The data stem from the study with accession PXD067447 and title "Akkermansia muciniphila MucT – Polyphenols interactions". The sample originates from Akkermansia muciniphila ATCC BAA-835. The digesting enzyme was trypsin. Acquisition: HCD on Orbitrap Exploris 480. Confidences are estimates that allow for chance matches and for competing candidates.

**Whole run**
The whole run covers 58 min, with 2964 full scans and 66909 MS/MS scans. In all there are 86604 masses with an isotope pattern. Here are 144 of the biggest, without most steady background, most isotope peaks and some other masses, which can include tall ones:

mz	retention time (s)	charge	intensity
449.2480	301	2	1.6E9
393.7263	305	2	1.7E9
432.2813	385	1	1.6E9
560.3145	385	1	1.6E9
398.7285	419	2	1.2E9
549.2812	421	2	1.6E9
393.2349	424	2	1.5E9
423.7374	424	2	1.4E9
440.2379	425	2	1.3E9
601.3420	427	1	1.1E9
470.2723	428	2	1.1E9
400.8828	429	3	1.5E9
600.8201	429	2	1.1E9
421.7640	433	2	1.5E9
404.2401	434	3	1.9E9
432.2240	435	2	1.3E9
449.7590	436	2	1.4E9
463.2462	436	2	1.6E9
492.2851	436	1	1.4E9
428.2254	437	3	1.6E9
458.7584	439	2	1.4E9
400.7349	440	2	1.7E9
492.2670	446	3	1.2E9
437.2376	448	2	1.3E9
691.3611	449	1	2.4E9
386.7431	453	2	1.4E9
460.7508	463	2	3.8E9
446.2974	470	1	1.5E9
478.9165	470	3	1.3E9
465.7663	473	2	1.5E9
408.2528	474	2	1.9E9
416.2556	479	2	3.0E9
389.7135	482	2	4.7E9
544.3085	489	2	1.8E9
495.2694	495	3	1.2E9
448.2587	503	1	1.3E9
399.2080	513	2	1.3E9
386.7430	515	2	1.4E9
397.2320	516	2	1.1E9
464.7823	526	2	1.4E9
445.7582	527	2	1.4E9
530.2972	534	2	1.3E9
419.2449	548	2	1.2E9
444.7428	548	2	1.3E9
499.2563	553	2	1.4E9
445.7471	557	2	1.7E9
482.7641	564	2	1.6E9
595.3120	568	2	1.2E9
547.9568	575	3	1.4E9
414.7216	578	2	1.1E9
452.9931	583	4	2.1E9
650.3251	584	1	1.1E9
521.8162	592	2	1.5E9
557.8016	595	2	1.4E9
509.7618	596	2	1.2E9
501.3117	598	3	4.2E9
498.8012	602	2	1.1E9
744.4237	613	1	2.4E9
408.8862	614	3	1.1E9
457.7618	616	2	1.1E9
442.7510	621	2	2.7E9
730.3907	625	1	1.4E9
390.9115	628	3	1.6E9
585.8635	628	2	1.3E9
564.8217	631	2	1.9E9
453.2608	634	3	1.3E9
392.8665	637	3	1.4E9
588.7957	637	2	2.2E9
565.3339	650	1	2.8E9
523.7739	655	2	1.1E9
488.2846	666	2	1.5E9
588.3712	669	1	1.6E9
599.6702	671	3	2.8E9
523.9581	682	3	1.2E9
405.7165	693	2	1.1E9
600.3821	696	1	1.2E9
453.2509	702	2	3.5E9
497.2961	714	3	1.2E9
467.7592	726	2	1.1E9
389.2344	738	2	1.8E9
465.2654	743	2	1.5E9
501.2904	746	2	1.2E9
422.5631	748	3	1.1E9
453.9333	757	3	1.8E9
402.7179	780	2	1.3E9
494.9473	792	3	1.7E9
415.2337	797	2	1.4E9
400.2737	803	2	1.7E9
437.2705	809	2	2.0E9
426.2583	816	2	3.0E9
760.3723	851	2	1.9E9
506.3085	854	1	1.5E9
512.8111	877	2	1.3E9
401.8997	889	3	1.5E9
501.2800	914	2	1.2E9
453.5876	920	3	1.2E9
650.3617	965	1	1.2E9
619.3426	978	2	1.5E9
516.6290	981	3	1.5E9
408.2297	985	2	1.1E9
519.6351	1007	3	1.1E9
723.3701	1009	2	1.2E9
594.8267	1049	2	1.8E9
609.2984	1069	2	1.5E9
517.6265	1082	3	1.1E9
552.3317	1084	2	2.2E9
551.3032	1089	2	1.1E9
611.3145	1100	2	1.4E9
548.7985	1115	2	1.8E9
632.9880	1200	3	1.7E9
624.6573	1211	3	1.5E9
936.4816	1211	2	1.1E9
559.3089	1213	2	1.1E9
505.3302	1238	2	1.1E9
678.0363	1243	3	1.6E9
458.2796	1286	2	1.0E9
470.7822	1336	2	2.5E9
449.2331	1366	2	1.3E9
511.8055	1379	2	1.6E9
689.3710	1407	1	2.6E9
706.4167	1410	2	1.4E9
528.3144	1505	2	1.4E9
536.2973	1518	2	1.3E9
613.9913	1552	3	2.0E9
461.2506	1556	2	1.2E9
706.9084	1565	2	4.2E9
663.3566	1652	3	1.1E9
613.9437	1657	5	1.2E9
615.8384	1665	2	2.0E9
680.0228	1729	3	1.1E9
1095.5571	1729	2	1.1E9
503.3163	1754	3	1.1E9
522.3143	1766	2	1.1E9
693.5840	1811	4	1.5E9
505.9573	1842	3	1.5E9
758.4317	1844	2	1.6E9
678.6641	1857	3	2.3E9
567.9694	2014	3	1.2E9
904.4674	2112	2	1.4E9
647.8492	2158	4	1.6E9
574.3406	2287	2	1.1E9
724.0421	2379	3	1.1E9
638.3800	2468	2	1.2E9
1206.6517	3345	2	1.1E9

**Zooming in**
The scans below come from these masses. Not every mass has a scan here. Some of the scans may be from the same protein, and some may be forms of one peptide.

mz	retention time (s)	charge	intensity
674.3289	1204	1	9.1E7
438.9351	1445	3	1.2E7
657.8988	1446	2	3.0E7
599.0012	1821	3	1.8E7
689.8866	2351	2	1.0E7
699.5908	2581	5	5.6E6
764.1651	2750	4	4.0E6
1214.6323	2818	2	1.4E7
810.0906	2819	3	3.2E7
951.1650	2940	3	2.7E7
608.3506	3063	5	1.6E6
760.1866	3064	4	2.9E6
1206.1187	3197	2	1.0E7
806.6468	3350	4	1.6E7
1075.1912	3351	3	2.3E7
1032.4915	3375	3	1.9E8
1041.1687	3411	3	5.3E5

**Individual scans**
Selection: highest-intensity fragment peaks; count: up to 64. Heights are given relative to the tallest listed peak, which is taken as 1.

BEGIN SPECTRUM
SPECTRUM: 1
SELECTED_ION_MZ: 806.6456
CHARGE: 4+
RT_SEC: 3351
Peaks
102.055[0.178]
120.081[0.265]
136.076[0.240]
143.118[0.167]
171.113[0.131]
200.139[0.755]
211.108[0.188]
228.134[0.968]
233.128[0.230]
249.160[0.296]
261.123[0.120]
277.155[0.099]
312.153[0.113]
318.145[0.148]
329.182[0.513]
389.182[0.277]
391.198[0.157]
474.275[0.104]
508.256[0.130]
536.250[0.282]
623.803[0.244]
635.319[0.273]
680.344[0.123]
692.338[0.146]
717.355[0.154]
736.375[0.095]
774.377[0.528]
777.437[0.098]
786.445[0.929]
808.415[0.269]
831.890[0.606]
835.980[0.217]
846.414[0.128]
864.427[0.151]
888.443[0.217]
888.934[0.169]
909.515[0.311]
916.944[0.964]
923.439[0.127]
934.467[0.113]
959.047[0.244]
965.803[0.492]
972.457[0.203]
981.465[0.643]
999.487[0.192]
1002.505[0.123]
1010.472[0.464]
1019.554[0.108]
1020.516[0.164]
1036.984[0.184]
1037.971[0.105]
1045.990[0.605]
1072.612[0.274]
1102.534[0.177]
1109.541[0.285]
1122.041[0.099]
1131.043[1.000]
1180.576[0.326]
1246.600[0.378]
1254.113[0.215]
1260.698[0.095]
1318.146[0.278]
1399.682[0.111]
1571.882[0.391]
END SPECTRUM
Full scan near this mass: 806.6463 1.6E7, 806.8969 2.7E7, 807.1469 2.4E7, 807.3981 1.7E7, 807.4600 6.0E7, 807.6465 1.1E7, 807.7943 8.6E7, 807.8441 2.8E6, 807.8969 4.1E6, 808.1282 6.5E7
Peak identities: 1131.043 y20++; 228.134 b2; 916.944 y16++; 200.139 a2; 981.465 y17++; 831.890 y14++; 1045.990 y18++; 774.377 y13++; 329.182 b3; 965.803 y26+++; 1010.472 y8; 1246.600 y10; 1180.576 y21++; 1109.541 y9; 536.250 int PYGAF; 1318.146 y24++; 389.182 int PYGA; 635.319 int PYGAFV; 808.415 y6; 120.081 imm F; 623.803 y10++; 136.076 imm Y; 233.128 int PY-CO; 888.443 y15++; 1254.113 y22++; 972.457 y17-H2O++; 999.487 y27+++; 211.108 b2-NH3; 1036.984 y18-H2O++; 102.055 imm E; 1102.534 y19++; 143.118 int GL-CO; 1020.516 b10; 717.355 b7; 864.427 b8; 318.145 int PYG; 171.113 int GL; 846.414 b8-H2O; 923.439 y7; 680.344 y11++; 1002.505 b10-H2O; 261.123 int PY; 312.153 b3-NH3; 1399.682 y25++; 1122.041 y20-H2O++
Possible peptides:
* NLTPYGAFVGLEEGIDGMIHVSDMSWTRK	99%
Likely also present: IYGGLVFVPLTGALMGEINKLSK [z=3] - 277.155 b2; 391.198 b4; 1019.554 y9; 1260.698 y12; 1571.882 y15

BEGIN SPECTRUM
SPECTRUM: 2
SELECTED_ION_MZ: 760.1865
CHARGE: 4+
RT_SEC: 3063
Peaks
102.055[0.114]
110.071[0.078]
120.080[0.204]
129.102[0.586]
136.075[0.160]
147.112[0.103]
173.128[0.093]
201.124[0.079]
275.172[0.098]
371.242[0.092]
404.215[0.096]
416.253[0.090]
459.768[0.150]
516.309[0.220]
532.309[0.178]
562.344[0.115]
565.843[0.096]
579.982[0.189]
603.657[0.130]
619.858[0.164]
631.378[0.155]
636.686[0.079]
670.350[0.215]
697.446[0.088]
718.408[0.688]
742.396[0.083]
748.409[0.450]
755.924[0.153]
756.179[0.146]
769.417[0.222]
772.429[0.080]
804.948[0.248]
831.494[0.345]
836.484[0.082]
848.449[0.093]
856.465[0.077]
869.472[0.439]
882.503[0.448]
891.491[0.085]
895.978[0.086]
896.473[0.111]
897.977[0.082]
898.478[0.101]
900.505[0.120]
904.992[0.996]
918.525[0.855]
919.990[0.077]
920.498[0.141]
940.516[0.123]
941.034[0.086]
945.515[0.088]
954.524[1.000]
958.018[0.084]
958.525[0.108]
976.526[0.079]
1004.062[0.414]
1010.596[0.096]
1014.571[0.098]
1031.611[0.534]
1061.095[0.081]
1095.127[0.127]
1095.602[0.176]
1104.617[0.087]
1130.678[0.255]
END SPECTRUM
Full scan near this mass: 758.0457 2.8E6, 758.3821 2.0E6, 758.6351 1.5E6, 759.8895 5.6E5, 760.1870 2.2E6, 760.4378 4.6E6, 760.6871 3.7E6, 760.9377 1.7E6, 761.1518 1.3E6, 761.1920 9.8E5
Peak identities: 954.524 b17++; 904.992 b16++; 918.525 y8; 718.408 y6; 129.102 y1-H2O; 1031.611 y9; 748.409 b13++; 882.503 b8; 869.472 b15++; 1004.062 b18++; 831.494 y7; 1130.678 y10; 804.948 b14++; 769.417 b7; 516.309 y9++; 670.350 b6; 579.982 b15+++; 532.309 y4; 1095.602 b20-NH3++; 619.858 b11++; 631.378 y5; 755.924 parent-NH3++++; 459.768 y8++; 756.179 parent-NH3++++ 13C; 603.657 b16+++; 900.505 y16++; 562.344 b10++; 102.055 imm E; 896.473 b16-NH3++; 958.525 y17++ 13C; 147.112 y1; 275.172 y2; 1014.571 y18++; 1010.596 b9; 404.215 y3; 565.843 y10++; 173.128 int LS-CO; 371.242 b3; 416.253 y7++; 945.515 b17-H2O++; 895.978 b16-H2O++; 958.018 y17++; 836.484 y15++; 636.686 b17+++; 201.124 int LS
Possible peptides:
* ITRPSDVLKLDQEIEAVVLSISVKEQK	99%

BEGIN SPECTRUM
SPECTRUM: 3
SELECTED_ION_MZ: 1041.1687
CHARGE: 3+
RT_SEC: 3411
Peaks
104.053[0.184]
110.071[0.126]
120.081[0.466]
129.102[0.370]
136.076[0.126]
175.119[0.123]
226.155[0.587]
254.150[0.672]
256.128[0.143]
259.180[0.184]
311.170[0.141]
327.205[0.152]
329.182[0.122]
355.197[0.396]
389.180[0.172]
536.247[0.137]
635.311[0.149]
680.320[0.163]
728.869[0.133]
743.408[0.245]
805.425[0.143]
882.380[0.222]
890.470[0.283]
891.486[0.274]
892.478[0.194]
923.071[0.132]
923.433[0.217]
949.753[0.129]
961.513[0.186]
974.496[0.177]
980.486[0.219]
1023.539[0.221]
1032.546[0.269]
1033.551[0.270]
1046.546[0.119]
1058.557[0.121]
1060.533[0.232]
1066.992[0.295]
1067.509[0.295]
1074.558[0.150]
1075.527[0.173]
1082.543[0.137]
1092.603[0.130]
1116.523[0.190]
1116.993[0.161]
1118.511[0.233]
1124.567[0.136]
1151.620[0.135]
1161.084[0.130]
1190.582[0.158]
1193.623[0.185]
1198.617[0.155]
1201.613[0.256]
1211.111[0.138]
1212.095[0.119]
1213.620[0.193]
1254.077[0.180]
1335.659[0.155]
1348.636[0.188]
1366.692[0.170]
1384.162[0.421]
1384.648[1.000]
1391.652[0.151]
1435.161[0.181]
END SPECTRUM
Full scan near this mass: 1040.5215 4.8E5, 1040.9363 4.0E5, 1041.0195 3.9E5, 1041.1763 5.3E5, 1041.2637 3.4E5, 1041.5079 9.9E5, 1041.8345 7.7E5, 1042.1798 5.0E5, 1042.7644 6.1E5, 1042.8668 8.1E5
Peak identities: 254.150 b2; 226.155 a2; 120.081 imm F; 1384.162 y25++; 355.197 b3; 1066.992 y19++; 1118.511 y9; 882.380 y7; 1116.523 y20++; 104.053 imm M; 1254.077 y23++; 389.180 int PYGA; 680.320 y5; 327.205 a3; 536.247 int PYGAF; 110.071 imm H; 136.076 imm Y; 175.119 y1; 1046.546 b10
Possible peptides:
* [Delta:H(2)C(2)]-NLTPYGAFVGLEEGIDGMIHVSDMSWTR	35%
* something unlisted	65%

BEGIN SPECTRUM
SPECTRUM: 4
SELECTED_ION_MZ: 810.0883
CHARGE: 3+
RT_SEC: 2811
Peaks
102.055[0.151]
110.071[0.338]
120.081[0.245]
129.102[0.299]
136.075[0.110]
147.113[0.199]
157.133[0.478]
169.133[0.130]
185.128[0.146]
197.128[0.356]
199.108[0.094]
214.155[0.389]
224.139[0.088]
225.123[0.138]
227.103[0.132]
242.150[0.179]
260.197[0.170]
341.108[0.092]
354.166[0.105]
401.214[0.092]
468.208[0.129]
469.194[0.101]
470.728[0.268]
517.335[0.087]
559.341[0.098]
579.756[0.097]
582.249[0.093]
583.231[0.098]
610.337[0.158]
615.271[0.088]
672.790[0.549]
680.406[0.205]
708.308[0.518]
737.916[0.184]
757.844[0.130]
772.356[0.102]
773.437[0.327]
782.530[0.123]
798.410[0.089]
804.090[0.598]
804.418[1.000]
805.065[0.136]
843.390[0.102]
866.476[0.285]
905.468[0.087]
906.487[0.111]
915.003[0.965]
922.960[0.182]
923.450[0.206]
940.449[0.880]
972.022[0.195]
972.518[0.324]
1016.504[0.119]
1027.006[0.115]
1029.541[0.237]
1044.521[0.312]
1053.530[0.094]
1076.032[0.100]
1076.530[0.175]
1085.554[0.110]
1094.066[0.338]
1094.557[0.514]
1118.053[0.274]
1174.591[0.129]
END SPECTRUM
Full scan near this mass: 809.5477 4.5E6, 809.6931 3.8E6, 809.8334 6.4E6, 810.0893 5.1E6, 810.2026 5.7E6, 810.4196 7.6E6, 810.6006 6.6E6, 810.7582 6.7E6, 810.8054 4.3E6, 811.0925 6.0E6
Peak identities: 804.418 parent-NH3+++; 915.003 y16++; 804.090 parent-H2O+++; 214.155 a2; 1094.066 y19++; 773.437 y14++; 972.518 y17++ 13C; 129.102 y1-H2O; 866.476 y15++; 120.081 imm F; 1029.541 y18++; 680.406 y12++; 147.113 y1; 972.022 y17++; 737.916 y13++; 242.150 b2; 1076.530 b19-NH3++; 260.197 y2; 102.055 imm E; 225.123 b2-NH3; 468.208 b4-H2O; 906.487 y16-NH3++; 1085.554 y19-NH3++; 354.166 b3-NH3; 469.194 b4-NH3; 1076.032 b19-H2O++; 583.231 b5-NH3; 559.341 y10++; 582.249 b5-H2O; 224.139 b2-H2O; 517.335 y5
Possible peptides:
* QLEDNPWADIESRFPIGTVIK	99%
Likely also present: ALPEETIRACEEADAVLFGSVGGPKWEHLPANEQPER [z=5] - 185.128 b2; 401.214 y3; 772.356 y6; 940.449 y8; 1053.530 y9

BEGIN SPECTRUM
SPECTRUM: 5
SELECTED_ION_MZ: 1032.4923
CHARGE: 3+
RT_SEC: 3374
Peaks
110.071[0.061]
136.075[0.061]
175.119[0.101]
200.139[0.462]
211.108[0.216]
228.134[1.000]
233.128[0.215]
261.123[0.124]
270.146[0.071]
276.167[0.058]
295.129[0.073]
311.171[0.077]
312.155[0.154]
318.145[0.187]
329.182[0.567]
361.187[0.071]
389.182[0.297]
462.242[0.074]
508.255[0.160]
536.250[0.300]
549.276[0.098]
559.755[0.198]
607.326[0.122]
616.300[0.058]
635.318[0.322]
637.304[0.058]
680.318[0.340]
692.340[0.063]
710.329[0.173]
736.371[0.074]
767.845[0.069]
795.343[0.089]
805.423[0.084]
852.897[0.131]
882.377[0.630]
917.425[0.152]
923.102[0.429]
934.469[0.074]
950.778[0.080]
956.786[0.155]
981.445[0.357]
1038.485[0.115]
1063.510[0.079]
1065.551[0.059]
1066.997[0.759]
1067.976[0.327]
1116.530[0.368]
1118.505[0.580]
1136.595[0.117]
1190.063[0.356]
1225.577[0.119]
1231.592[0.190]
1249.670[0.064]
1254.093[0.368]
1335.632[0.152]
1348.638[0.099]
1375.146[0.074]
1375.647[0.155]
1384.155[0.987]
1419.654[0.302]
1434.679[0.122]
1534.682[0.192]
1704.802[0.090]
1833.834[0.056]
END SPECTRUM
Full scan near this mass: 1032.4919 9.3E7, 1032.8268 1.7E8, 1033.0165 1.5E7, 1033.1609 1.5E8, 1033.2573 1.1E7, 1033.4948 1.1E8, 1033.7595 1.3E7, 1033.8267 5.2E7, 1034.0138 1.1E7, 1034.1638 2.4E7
Against scan 1, this peptide measures about 128.10 Da lighter. Shared peaks include scan 1's b2 and b3. Shifted by that mass: that scan's y6 to 680.318 (y5 here), y7 to 795.343 (y6 here), y8 to 882.377 (y7 here), y9 to 981.445 (y8 here), y10 to 1118.505 (y9 here).
Peak identities: 228.134 b2; 1384.155 y25++; 1066.997 y19++; 882.377 y7; 1118.505 y9; 329.182 b3; 200.139 a2; 923.102 y25+++; 1254.093 y23++; 1116.530 y20++; 981.445 y8; 1190.063 y21++; 680.318 y5; 635.318 int PYGAFV; 1419.654 y12; 536.250 int PYGAF; 389.182 int PYGA; 211.108 b2-NH3; 233.128 int PY-CO; 559.755 y9++; 1534.682 y13; 1231.592 y10; 318.145 int PYG; 710.329 y12++; 956.786 y26+++; 1375.647 y25-NH3++; 312.155 b3-NH3; 1335.632 y24++; 917.425 y16++; 852.897 y15++; 261.123 int PY; 1434.679 y26++; 1225.577 y22++; 1038.485 y18++; 175.119 y1; 549.276 y4; 1704.802 y15; 795.343 y6; 311.171 b3-H2O; 1375.146 y25-H2O++; 462.242 y3; 767.845 y13++; 110.071 imm H; 136.075 imm Y; 276.167 y2; 616.300 y10++; 1833.834 y16
Possible peptides:
* NLTPYGAFVGLEEGIDGMIHVSDMSWTR	99%

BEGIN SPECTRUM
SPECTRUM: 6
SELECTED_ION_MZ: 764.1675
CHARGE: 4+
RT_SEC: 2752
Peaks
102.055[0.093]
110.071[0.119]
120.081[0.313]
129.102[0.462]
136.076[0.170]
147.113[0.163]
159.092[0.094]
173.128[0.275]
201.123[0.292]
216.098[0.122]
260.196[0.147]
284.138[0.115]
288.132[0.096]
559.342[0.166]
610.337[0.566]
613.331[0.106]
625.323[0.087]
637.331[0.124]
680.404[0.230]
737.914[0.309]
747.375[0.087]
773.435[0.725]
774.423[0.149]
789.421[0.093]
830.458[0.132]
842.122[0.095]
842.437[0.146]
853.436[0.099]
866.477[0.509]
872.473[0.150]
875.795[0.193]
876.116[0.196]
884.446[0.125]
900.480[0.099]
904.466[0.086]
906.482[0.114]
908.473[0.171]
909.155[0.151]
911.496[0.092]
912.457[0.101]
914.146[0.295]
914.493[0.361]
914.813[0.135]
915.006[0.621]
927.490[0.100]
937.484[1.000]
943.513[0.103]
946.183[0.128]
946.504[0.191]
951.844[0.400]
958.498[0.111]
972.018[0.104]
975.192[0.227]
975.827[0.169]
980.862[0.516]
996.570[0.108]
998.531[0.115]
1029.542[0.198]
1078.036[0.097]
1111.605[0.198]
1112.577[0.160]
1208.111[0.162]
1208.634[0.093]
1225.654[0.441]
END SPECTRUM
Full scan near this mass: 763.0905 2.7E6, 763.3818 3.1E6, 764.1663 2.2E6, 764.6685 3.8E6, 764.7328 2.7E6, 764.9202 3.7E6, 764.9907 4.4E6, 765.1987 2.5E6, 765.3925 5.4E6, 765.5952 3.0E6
Against scan 4, the neutral mass is about 625.40 Da heavier. The peaks in common include that scan's y10++, y12++, y13++, y14++, y15++, y16++, y17++ and y18++.
Peak identities: 773.435 y14++; 915.006 y16++; 610.337 y16+++; 980.862 y26+++; 866.477 y15++; 129.102 y1-H2O; 1225.654 b11; 951.844 y25+++; 120.081 imm F; 737.914 y13++; 914.146 y24+++; 201.123 b2; 173.128 a2; 680.404 y12++; 1111.605 b10; 1029.542 y18++; 559.342 y10++; 147.113 y1; 260.196 y2; 284.138 int PW; 906.482 y16-NH3++; 996.570 b9; 613.331 b11++; 972.018 y17++; 159.092 imm W; 1208.634 b11-NH3; 102.055 imm E; 904.466 b16++
Possible peptides:
* ISLGVRQLEDNPWADIESRFPIGTVIK	99%

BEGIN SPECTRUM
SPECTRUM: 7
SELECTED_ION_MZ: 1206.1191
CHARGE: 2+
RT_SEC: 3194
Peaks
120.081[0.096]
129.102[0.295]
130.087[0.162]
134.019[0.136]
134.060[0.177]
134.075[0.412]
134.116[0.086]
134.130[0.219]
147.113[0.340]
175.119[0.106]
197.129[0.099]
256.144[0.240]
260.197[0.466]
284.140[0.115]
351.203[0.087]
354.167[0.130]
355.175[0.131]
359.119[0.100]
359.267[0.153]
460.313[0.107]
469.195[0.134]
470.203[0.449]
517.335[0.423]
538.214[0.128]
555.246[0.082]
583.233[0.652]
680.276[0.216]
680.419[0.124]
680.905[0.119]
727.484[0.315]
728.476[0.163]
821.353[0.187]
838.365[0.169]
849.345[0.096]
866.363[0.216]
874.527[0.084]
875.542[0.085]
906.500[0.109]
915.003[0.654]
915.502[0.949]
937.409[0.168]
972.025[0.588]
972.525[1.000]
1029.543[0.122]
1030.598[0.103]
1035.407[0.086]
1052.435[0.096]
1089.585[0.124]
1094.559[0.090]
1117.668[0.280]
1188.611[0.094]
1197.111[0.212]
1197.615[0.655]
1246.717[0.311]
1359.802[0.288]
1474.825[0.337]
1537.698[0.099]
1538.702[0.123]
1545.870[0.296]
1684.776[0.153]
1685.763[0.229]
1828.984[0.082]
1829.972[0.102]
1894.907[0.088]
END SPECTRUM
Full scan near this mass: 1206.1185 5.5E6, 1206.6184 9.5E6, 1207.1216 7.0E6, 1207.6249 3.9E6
Relative to scan 4, the neutral mass is about 17.02 Da lighter. Recurring here: scan 4's y1, y2, y5, y16++, y17++ and y18++.
Peak identities: 972.525 y17++ 13C; 915.502 y16++ 13C; 1197.615 parent-NH3++; 915.003 y16++; 583.233 b5; 972.025 y17++; 260.197 y2; 470.203 int PWAD; 517.335 y5; 147.113 y1; 1474.825 y13; 1246.717 y11; 1545.870 y14; 129.102 y1-H2O; 1359.802 y12; 1117.668 y10; 256.144 int PW-CO; 866.363 b7; 1197.111 parent-H2O++; 937.409 b8; 130.087 y1-NH3; 359.267 y3; 1684.776 b14; 469.195 b4; 355.175 int PWA; 354.167 b3; 1538.702 b13 13C; 1029.543 y18++; 284.140 int PW; 906.500 y16-NH3++; 460.313 y4; 1829.972 y16 13C; 359.119 int EDN; 197.129 a2; 1537.698 b13; 120.081 imm F; 849.345 b7-NH3; 1052.435 b9; 1894.907 b16; 1035.407 b9-NH3; 555.246 a5; 1828.984 y16
Possible peptides:
* [Gln->pyro-Glu]-QLEDNPWADIESRFPIGTVIK	99%

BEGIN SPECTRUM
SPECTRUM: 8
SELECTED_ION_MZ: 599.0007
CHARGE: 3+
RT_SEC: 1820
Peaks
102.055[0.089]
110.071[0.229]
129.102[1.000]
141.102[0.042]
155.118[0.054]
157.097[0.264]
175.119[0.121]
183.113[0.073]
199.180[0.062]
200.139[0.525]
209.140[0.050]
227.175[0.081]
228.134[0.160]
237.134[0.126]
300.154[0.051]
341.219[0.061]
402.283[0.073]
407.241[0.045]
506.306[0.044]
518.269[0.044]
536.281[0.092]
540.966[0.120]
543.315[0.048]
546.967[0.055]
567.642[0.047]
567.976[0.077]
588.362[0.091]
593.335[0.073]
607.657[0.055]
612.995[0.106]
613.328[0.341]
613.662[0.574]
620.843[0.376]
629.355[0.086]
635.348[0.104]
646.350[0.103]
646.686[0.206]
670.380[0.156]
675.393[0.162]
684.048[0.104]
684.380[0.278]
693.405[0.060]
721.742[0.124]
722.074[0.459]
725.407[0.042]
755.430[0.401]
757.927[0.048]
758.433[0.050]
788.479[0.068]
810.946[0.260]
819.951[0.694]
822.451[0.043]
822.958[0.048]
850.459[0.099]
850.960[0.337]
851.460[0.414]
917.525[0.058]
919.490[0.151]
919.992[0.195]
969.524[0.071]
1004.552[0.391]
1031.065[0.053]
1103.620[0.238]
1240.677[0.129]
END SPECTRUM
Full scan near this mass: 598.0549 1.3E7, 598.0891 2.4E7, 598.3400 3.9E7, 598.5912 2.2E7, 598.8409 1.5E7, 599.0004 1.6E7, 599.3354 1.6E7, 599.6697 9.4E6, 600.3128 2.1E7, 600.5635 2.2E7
Peak identities: 129.102 a2; 819.951 y14++; 755.430 y13++; 1004.552 y8; 620.843 y10++; 157.097 b2; 810.946 b15++; 1103.620 y9; 110.071 imm H; 675.393 y5; 670.380 y11++; 1240.677 y10; 237.134 int VH; 175.119 y1; 588.362 y4; 102.055 imm E; 402.283 y3; 788.479 y6; 917.525 y7; 546.967 y14+++; 300.154 int EGL; 209.140 int VH-CO; 407.241 int GLVH
Possible peptides:
* GVEGLVHVSELSWVKR	99%

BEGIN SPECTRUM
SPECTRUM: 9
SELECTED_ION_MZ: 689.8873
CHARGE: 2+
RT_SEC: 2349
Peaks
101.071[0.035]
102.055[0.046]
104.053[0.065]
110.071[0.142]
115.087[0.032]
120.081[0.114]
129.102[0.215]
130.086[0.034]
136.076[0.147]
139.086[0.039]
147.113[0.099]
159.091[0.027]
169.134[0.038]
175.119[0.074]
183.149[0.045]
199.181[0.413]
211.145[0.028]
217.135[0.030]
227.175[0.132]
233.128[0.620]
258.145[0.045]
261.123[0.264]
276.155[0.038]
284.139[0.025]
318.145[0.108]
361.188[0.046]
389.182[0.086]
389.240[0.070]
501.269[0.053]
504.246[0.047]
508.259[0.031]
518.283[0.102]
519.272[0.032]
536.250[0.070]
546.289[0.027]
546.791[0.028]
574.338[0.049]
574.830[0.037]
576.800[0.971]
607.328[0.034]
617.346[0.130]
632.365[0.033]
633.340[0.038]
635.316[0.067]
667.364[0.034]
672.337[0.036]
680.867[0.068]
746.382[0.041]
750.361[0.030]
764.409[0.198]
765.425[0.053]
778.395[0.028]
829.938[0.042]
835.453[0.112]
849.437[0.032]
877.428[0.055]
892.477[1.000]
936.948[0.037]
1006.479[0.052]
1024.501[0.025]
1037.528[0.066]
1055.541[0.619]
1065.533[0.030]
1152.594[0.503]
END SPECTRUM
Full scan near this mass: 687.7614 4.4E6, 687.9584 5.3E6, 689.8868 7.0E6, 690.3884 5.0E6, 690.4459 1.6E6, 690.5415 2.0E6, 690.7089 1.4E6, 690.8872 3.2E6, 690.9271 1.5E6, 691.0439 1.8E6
Peak identities: 892.477 y8; 576.800 y10++; 233.128 int PY-CO; 1055.541 y9; 1152.594 y10; 199.181 a2; 261.123 int PY; 129.102 y1-H2O; 136.076 imm Y; 227.175 b2; 617.346 y5; 120.081 imm F; 835.453 y7; 318.145 int PYG; 518.283 y4; 147.113 y1; 389.182 int PYGA; 389.240 y3; 536.250 int PYGAF; 635.316 int PYGAFV; 1037.528 y9-H2O; 102.055 imm E; 258.145 y2-H2O; 183.149 int LP-CO; 633.340 y11++; 276.155 y2; 130.086 y1-NH3; 519.272 y9-H2O++; 211.145 int LP
Possible peptides:
* LLPYGAFVELEK	99%

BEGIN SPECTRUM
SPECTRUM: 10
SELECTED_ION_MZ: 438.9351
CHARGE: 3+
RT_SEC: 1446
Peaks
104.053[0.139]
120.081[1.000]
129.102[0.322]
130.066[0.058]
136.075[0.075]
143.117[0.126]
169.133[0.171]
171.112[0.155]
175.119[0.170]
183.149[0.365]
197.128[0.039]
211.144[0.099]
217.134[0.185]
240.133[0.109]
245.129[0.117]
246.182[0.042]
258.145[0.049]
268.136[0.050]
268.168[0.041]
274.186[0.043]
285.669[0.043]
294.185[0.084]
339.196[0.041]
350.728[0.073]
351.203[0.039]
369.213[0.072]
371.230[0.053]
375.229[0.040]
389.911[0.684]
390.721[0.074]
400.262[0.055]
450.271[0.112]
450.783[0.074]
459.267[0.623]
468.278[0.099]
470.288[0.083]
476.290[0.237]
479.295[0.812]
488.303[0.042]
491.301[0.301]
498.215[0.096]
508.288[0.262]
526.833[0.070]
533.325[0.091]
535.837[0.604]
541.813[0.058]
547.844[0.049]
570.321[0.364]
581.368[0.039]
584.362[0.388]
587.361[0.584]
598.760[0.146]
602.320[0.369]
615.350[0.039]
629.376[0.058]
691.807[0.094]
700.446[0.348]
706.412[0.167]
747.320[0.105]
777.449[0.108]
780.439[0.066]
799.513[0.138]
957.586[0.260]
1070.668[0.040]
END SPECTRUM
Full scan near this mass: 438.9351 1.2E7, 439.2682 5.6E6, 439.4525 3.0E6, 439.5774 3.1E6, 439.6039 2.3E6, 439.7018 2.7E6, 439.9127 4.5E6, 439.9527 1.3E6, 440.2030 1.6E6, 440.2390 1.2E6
Peak identities: 120.081 imm F; 479.295 y9++; 389.911 y11+++; 459.267 y4; 535.837 y10++; 587.361 y5; 584.362 y11++; 183.149 int PI-CO; 700.446 y6; 957.586 y9; 217.134 a2; 175.119 y1; 171.112 int IG; 799.513 y7; 143.117 int IG-CO; 245.129 b2; 240.133 int GTV-H2O; 468.278 int PIGTV; 211.144 int PI; 294.185 y5++; 470.288 y9-H2O++; 450.783 y8++; 350.728 y6++; 369.213 int PIGT; 526.833 y10-H2O++; 400.262 y7++; 371.230 int IGTV; 258.145 int GTV; 274.186 y2; 285.669 y5-NH3++; 268.168 int PIG; 1070.668 y10; 581.368 int PIGTVI; 615.350 b6
Possible peptides:
* FPIGTVIKGQVR	99%

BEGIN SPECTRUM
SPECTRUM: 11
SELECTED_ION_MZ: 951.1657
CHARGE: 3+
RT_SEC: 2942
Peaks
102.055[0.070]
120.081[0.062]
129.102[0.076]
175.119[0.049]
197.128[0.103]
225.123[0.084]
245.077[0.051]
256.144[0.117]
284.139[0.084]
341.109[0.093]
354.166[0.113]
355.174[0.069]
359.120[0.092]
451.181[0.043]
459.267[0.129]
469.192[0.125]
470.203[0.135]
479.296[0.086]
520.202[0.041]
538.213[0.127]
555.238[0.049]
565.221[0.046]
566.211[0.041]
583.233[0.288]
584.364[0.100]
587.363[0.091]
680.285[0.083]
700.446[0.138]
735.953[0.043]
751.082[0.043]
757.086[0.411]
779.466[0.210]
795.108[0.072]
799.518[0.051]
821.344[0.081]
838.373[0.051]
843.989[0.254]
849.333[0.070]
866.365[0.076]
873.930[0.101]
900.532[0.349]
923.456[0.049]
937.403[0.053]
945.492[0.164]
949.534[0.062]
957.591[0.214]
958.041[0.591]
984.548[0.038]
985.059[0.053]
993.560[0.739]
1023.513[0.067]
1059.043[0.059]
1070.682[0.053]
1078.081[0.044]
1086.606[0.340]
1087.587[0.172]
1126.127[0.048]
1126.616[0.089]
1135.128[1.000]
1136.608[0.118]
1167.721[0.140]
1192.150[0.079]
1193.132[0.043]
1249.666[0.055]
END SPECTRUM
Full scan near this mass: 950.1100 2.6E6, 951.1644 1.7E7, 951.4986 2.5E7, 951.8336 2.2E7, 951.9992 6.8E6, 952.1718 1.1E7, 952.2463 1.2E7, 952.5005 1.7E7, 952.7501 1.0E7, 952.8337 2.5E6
Compared with scan 7, the neutral mass is about 440.25 Da heavier. Recurring here: scan 7's b3, b4, b5, b7 and b8. Shifted by that mass, divided by the ion's charge: that scan's y1 to 587.363 (y5 here), y2 to 700.446 (y6 here), y3 to 799.518 (y7 here), y5 to 957.591 (y9 here), y16++ to 1135.128 (y20++ here).
Peak identities: 1135.128 y20++; 993.560 y18++; 958.041 y17++; 900.532 y16++; 1086.606 y19++; 583.233 b5; 843.989 y15++; 957.591 y9; 779.466 y14++; 945.492 parent-NH3+++; 1167.721 y11; 700.446 y6; 470.203 int PWAD; 459.267 y4; 469.192 b4; 256.144 int PW-CO; 354.166 b3; 197.128 a2; 584.364 y11++; 341.109 int EDN-H2O; 359.120 int EDN; 587.363 y5; 1126.616 y20-NH3++; 479.296 y9++; 284.139 int PW; 225.123 b2; 680.285 b6; 1192.150 y21++; 866.365 b7; 102.055 imm E; 849.333 b7-NH3; 355.174 int PWA; 120.081 imm F; 949.534 y17-NH3++; 1249.666 y22++; 985.059 y18-NH3++; 937.403 b8; 245.077 int ED; 799.518 y7; 838.373 a7; 175.119 y1; 555.238 a5; 1126.127 y20-H2O++; 565.221 b5-H2O; 1078.081 y19-NH3++; 735.953 y13++; 451.181 b4-H2O; 566.211 b5-NH3; 984.548 y18-H2O++
Possible peptides:
* [Gln->pyro-Glu]-QLEDNPWADIESRFPIGTVIKGQVR	99%

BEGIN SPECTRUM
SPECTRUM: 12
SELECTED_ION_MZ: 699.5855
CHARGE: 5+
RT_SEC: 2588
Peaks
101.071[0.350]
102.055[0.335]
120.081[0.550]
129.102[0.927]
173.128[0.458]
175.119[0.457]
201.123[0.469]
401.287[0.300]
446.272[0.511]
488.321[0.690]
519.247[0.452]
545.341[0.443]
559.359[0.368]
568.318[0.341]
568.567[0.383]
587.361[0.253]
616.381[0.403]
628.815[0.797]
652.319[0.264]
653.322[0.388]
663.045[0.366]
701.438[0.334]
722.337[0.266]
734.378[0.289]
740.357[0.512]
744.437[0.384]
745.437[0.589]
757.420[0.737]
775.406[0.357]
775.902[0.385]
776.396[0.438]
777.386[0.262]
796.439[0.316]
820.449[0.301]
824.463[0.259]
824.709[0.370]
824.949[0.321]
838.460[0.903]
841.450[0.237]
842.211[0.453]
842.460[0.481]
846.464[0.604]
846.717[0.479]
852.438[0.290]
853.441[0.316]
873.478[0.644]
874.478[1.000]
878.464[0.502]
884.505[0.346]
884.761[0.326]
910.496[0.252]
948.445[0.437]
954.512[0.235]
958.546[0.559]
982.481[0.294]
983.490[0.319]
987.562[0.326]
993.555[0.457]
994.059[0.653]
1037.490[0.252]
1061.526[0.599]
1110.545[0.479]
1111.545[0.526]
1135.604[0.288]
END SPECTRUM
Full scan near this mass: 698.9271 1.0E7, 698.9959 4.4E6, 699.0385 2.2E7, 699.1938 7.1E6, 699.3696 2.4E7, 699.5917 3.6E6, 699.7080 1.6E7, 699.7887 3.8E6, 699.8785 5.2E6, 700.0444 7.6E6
Against scan 6, the neutral mass is about 440.25 Da heavier. Shared peaks include that scan's b2. Shifted by that mass, divided by the ion's charge: that scan's y1 to 587.361 (y5 here), y14++ to 993.555 (y18++ here).
Peak identities: 994.059 y18++ 13C; 120.081 imm F; 201.123 b2; 173.128 a2; 175.119 y1; 993.555 y18++; 776.396 b20+++; 101.071 imm Q; 102.055 imm E; 587.361 y5
Possible peptides:
* ISLGVRQLEDNPWADIESRFPIGTVIKGQVR	60%
* something unlisted	40%
Likely also present: HFNGPVSLEQIEQAVSLAR [z=3] - 446.272 y4; 545.341 y5; 616.381 y6; 652.319 b6; 744.437 y7; 852.438 b8; 873.478 y8

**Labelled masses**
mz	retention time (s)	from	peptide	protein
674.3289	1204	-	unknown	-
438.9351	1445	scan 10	FPIGTVIKGQVR	30S ribosomal protein S1 (B2UME1)
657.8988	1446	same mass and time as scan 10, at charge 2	FPIGTVIKGQVR	30S ribosomal protein S1 (B2UME1)
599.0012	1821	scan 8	GVEGLVHVSELSWVKR	30S ribosomal protein S1 (B2UME1)
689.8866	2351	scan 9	LLPYGAFVELEK	30S ribosomal protein S1 (B2UME1)
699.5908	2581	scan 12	ISLGVRQLEDNPWADIESRFPIGTVIKGQVR (uncertain)	30S ribosomal protein S1 (B2UME1), if the peptide is right
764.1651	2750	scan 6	ISLGVRQLEDNPWADIESRFPIGTVIK	30S ribosomal protein S1 (B2UME1)
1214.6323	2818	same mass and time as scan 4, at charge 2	QLEDNPWADIESRFPIGTVIK	30S ribosomal protein S1 (B2UME1)
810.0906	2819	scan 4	QLEDNPWADIESRFPIGTVIK	30S ribosomal protein S1 (B2UME1)
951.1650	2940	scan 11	[Gln->pyro-Glu]-QLEDNPWADIESRFPIGTVIKGQVR	30S ribosomal protein S1 (B2UME1)
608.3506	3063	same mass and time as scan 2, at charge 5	ITRPSDVLKLDQEIEAVVLSISVKEQK	30S ribosomal protein S1 (B2UME1)
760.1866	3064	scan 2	ITRPSDVLKLDQEIEAVVLSISVKEQK	30S ribosomal protein S1 (B2UME1)
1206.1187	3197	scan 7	[Gln->pyro-Glu]-QLEDNPWADIESRFPIGTVIK	30S ribosomal protein S1 (B2UME1)
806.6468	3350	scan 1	NLTPYGAFVGLEEGIDGMIHVSDMSWTRK	30S ribosomal protein S1 (B2UME1)
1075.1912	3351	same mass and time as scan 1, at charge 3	NLTPYGAFVGLEEGIDGMIHVSDMSWTRK	30S ribosomal protein S1 (B2UME1)
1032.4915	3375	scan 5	NLTPYGAFVGLEEGIDGMIHVSDMSWTR	30S ribosomal protein S1 (B2UME1)
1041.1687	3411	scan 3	[Delta:H(2)C(2)]-NLTPYGAFVGLEEGIDGMIHVSDMSWTR (only a guess)	30S ribosomal protein S1 (B2UME1), if the peptide is right

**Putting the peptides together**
- Scans 1, 2, 4, 5, 6, 7, 8, 9, 10 and 11: 9 peptides of 30S ribosomal protein S1 (Amuc_0247, B2UME1). These scans cover residues 281-395 of its 562 residues. Scans 3 and 12 may belong here too.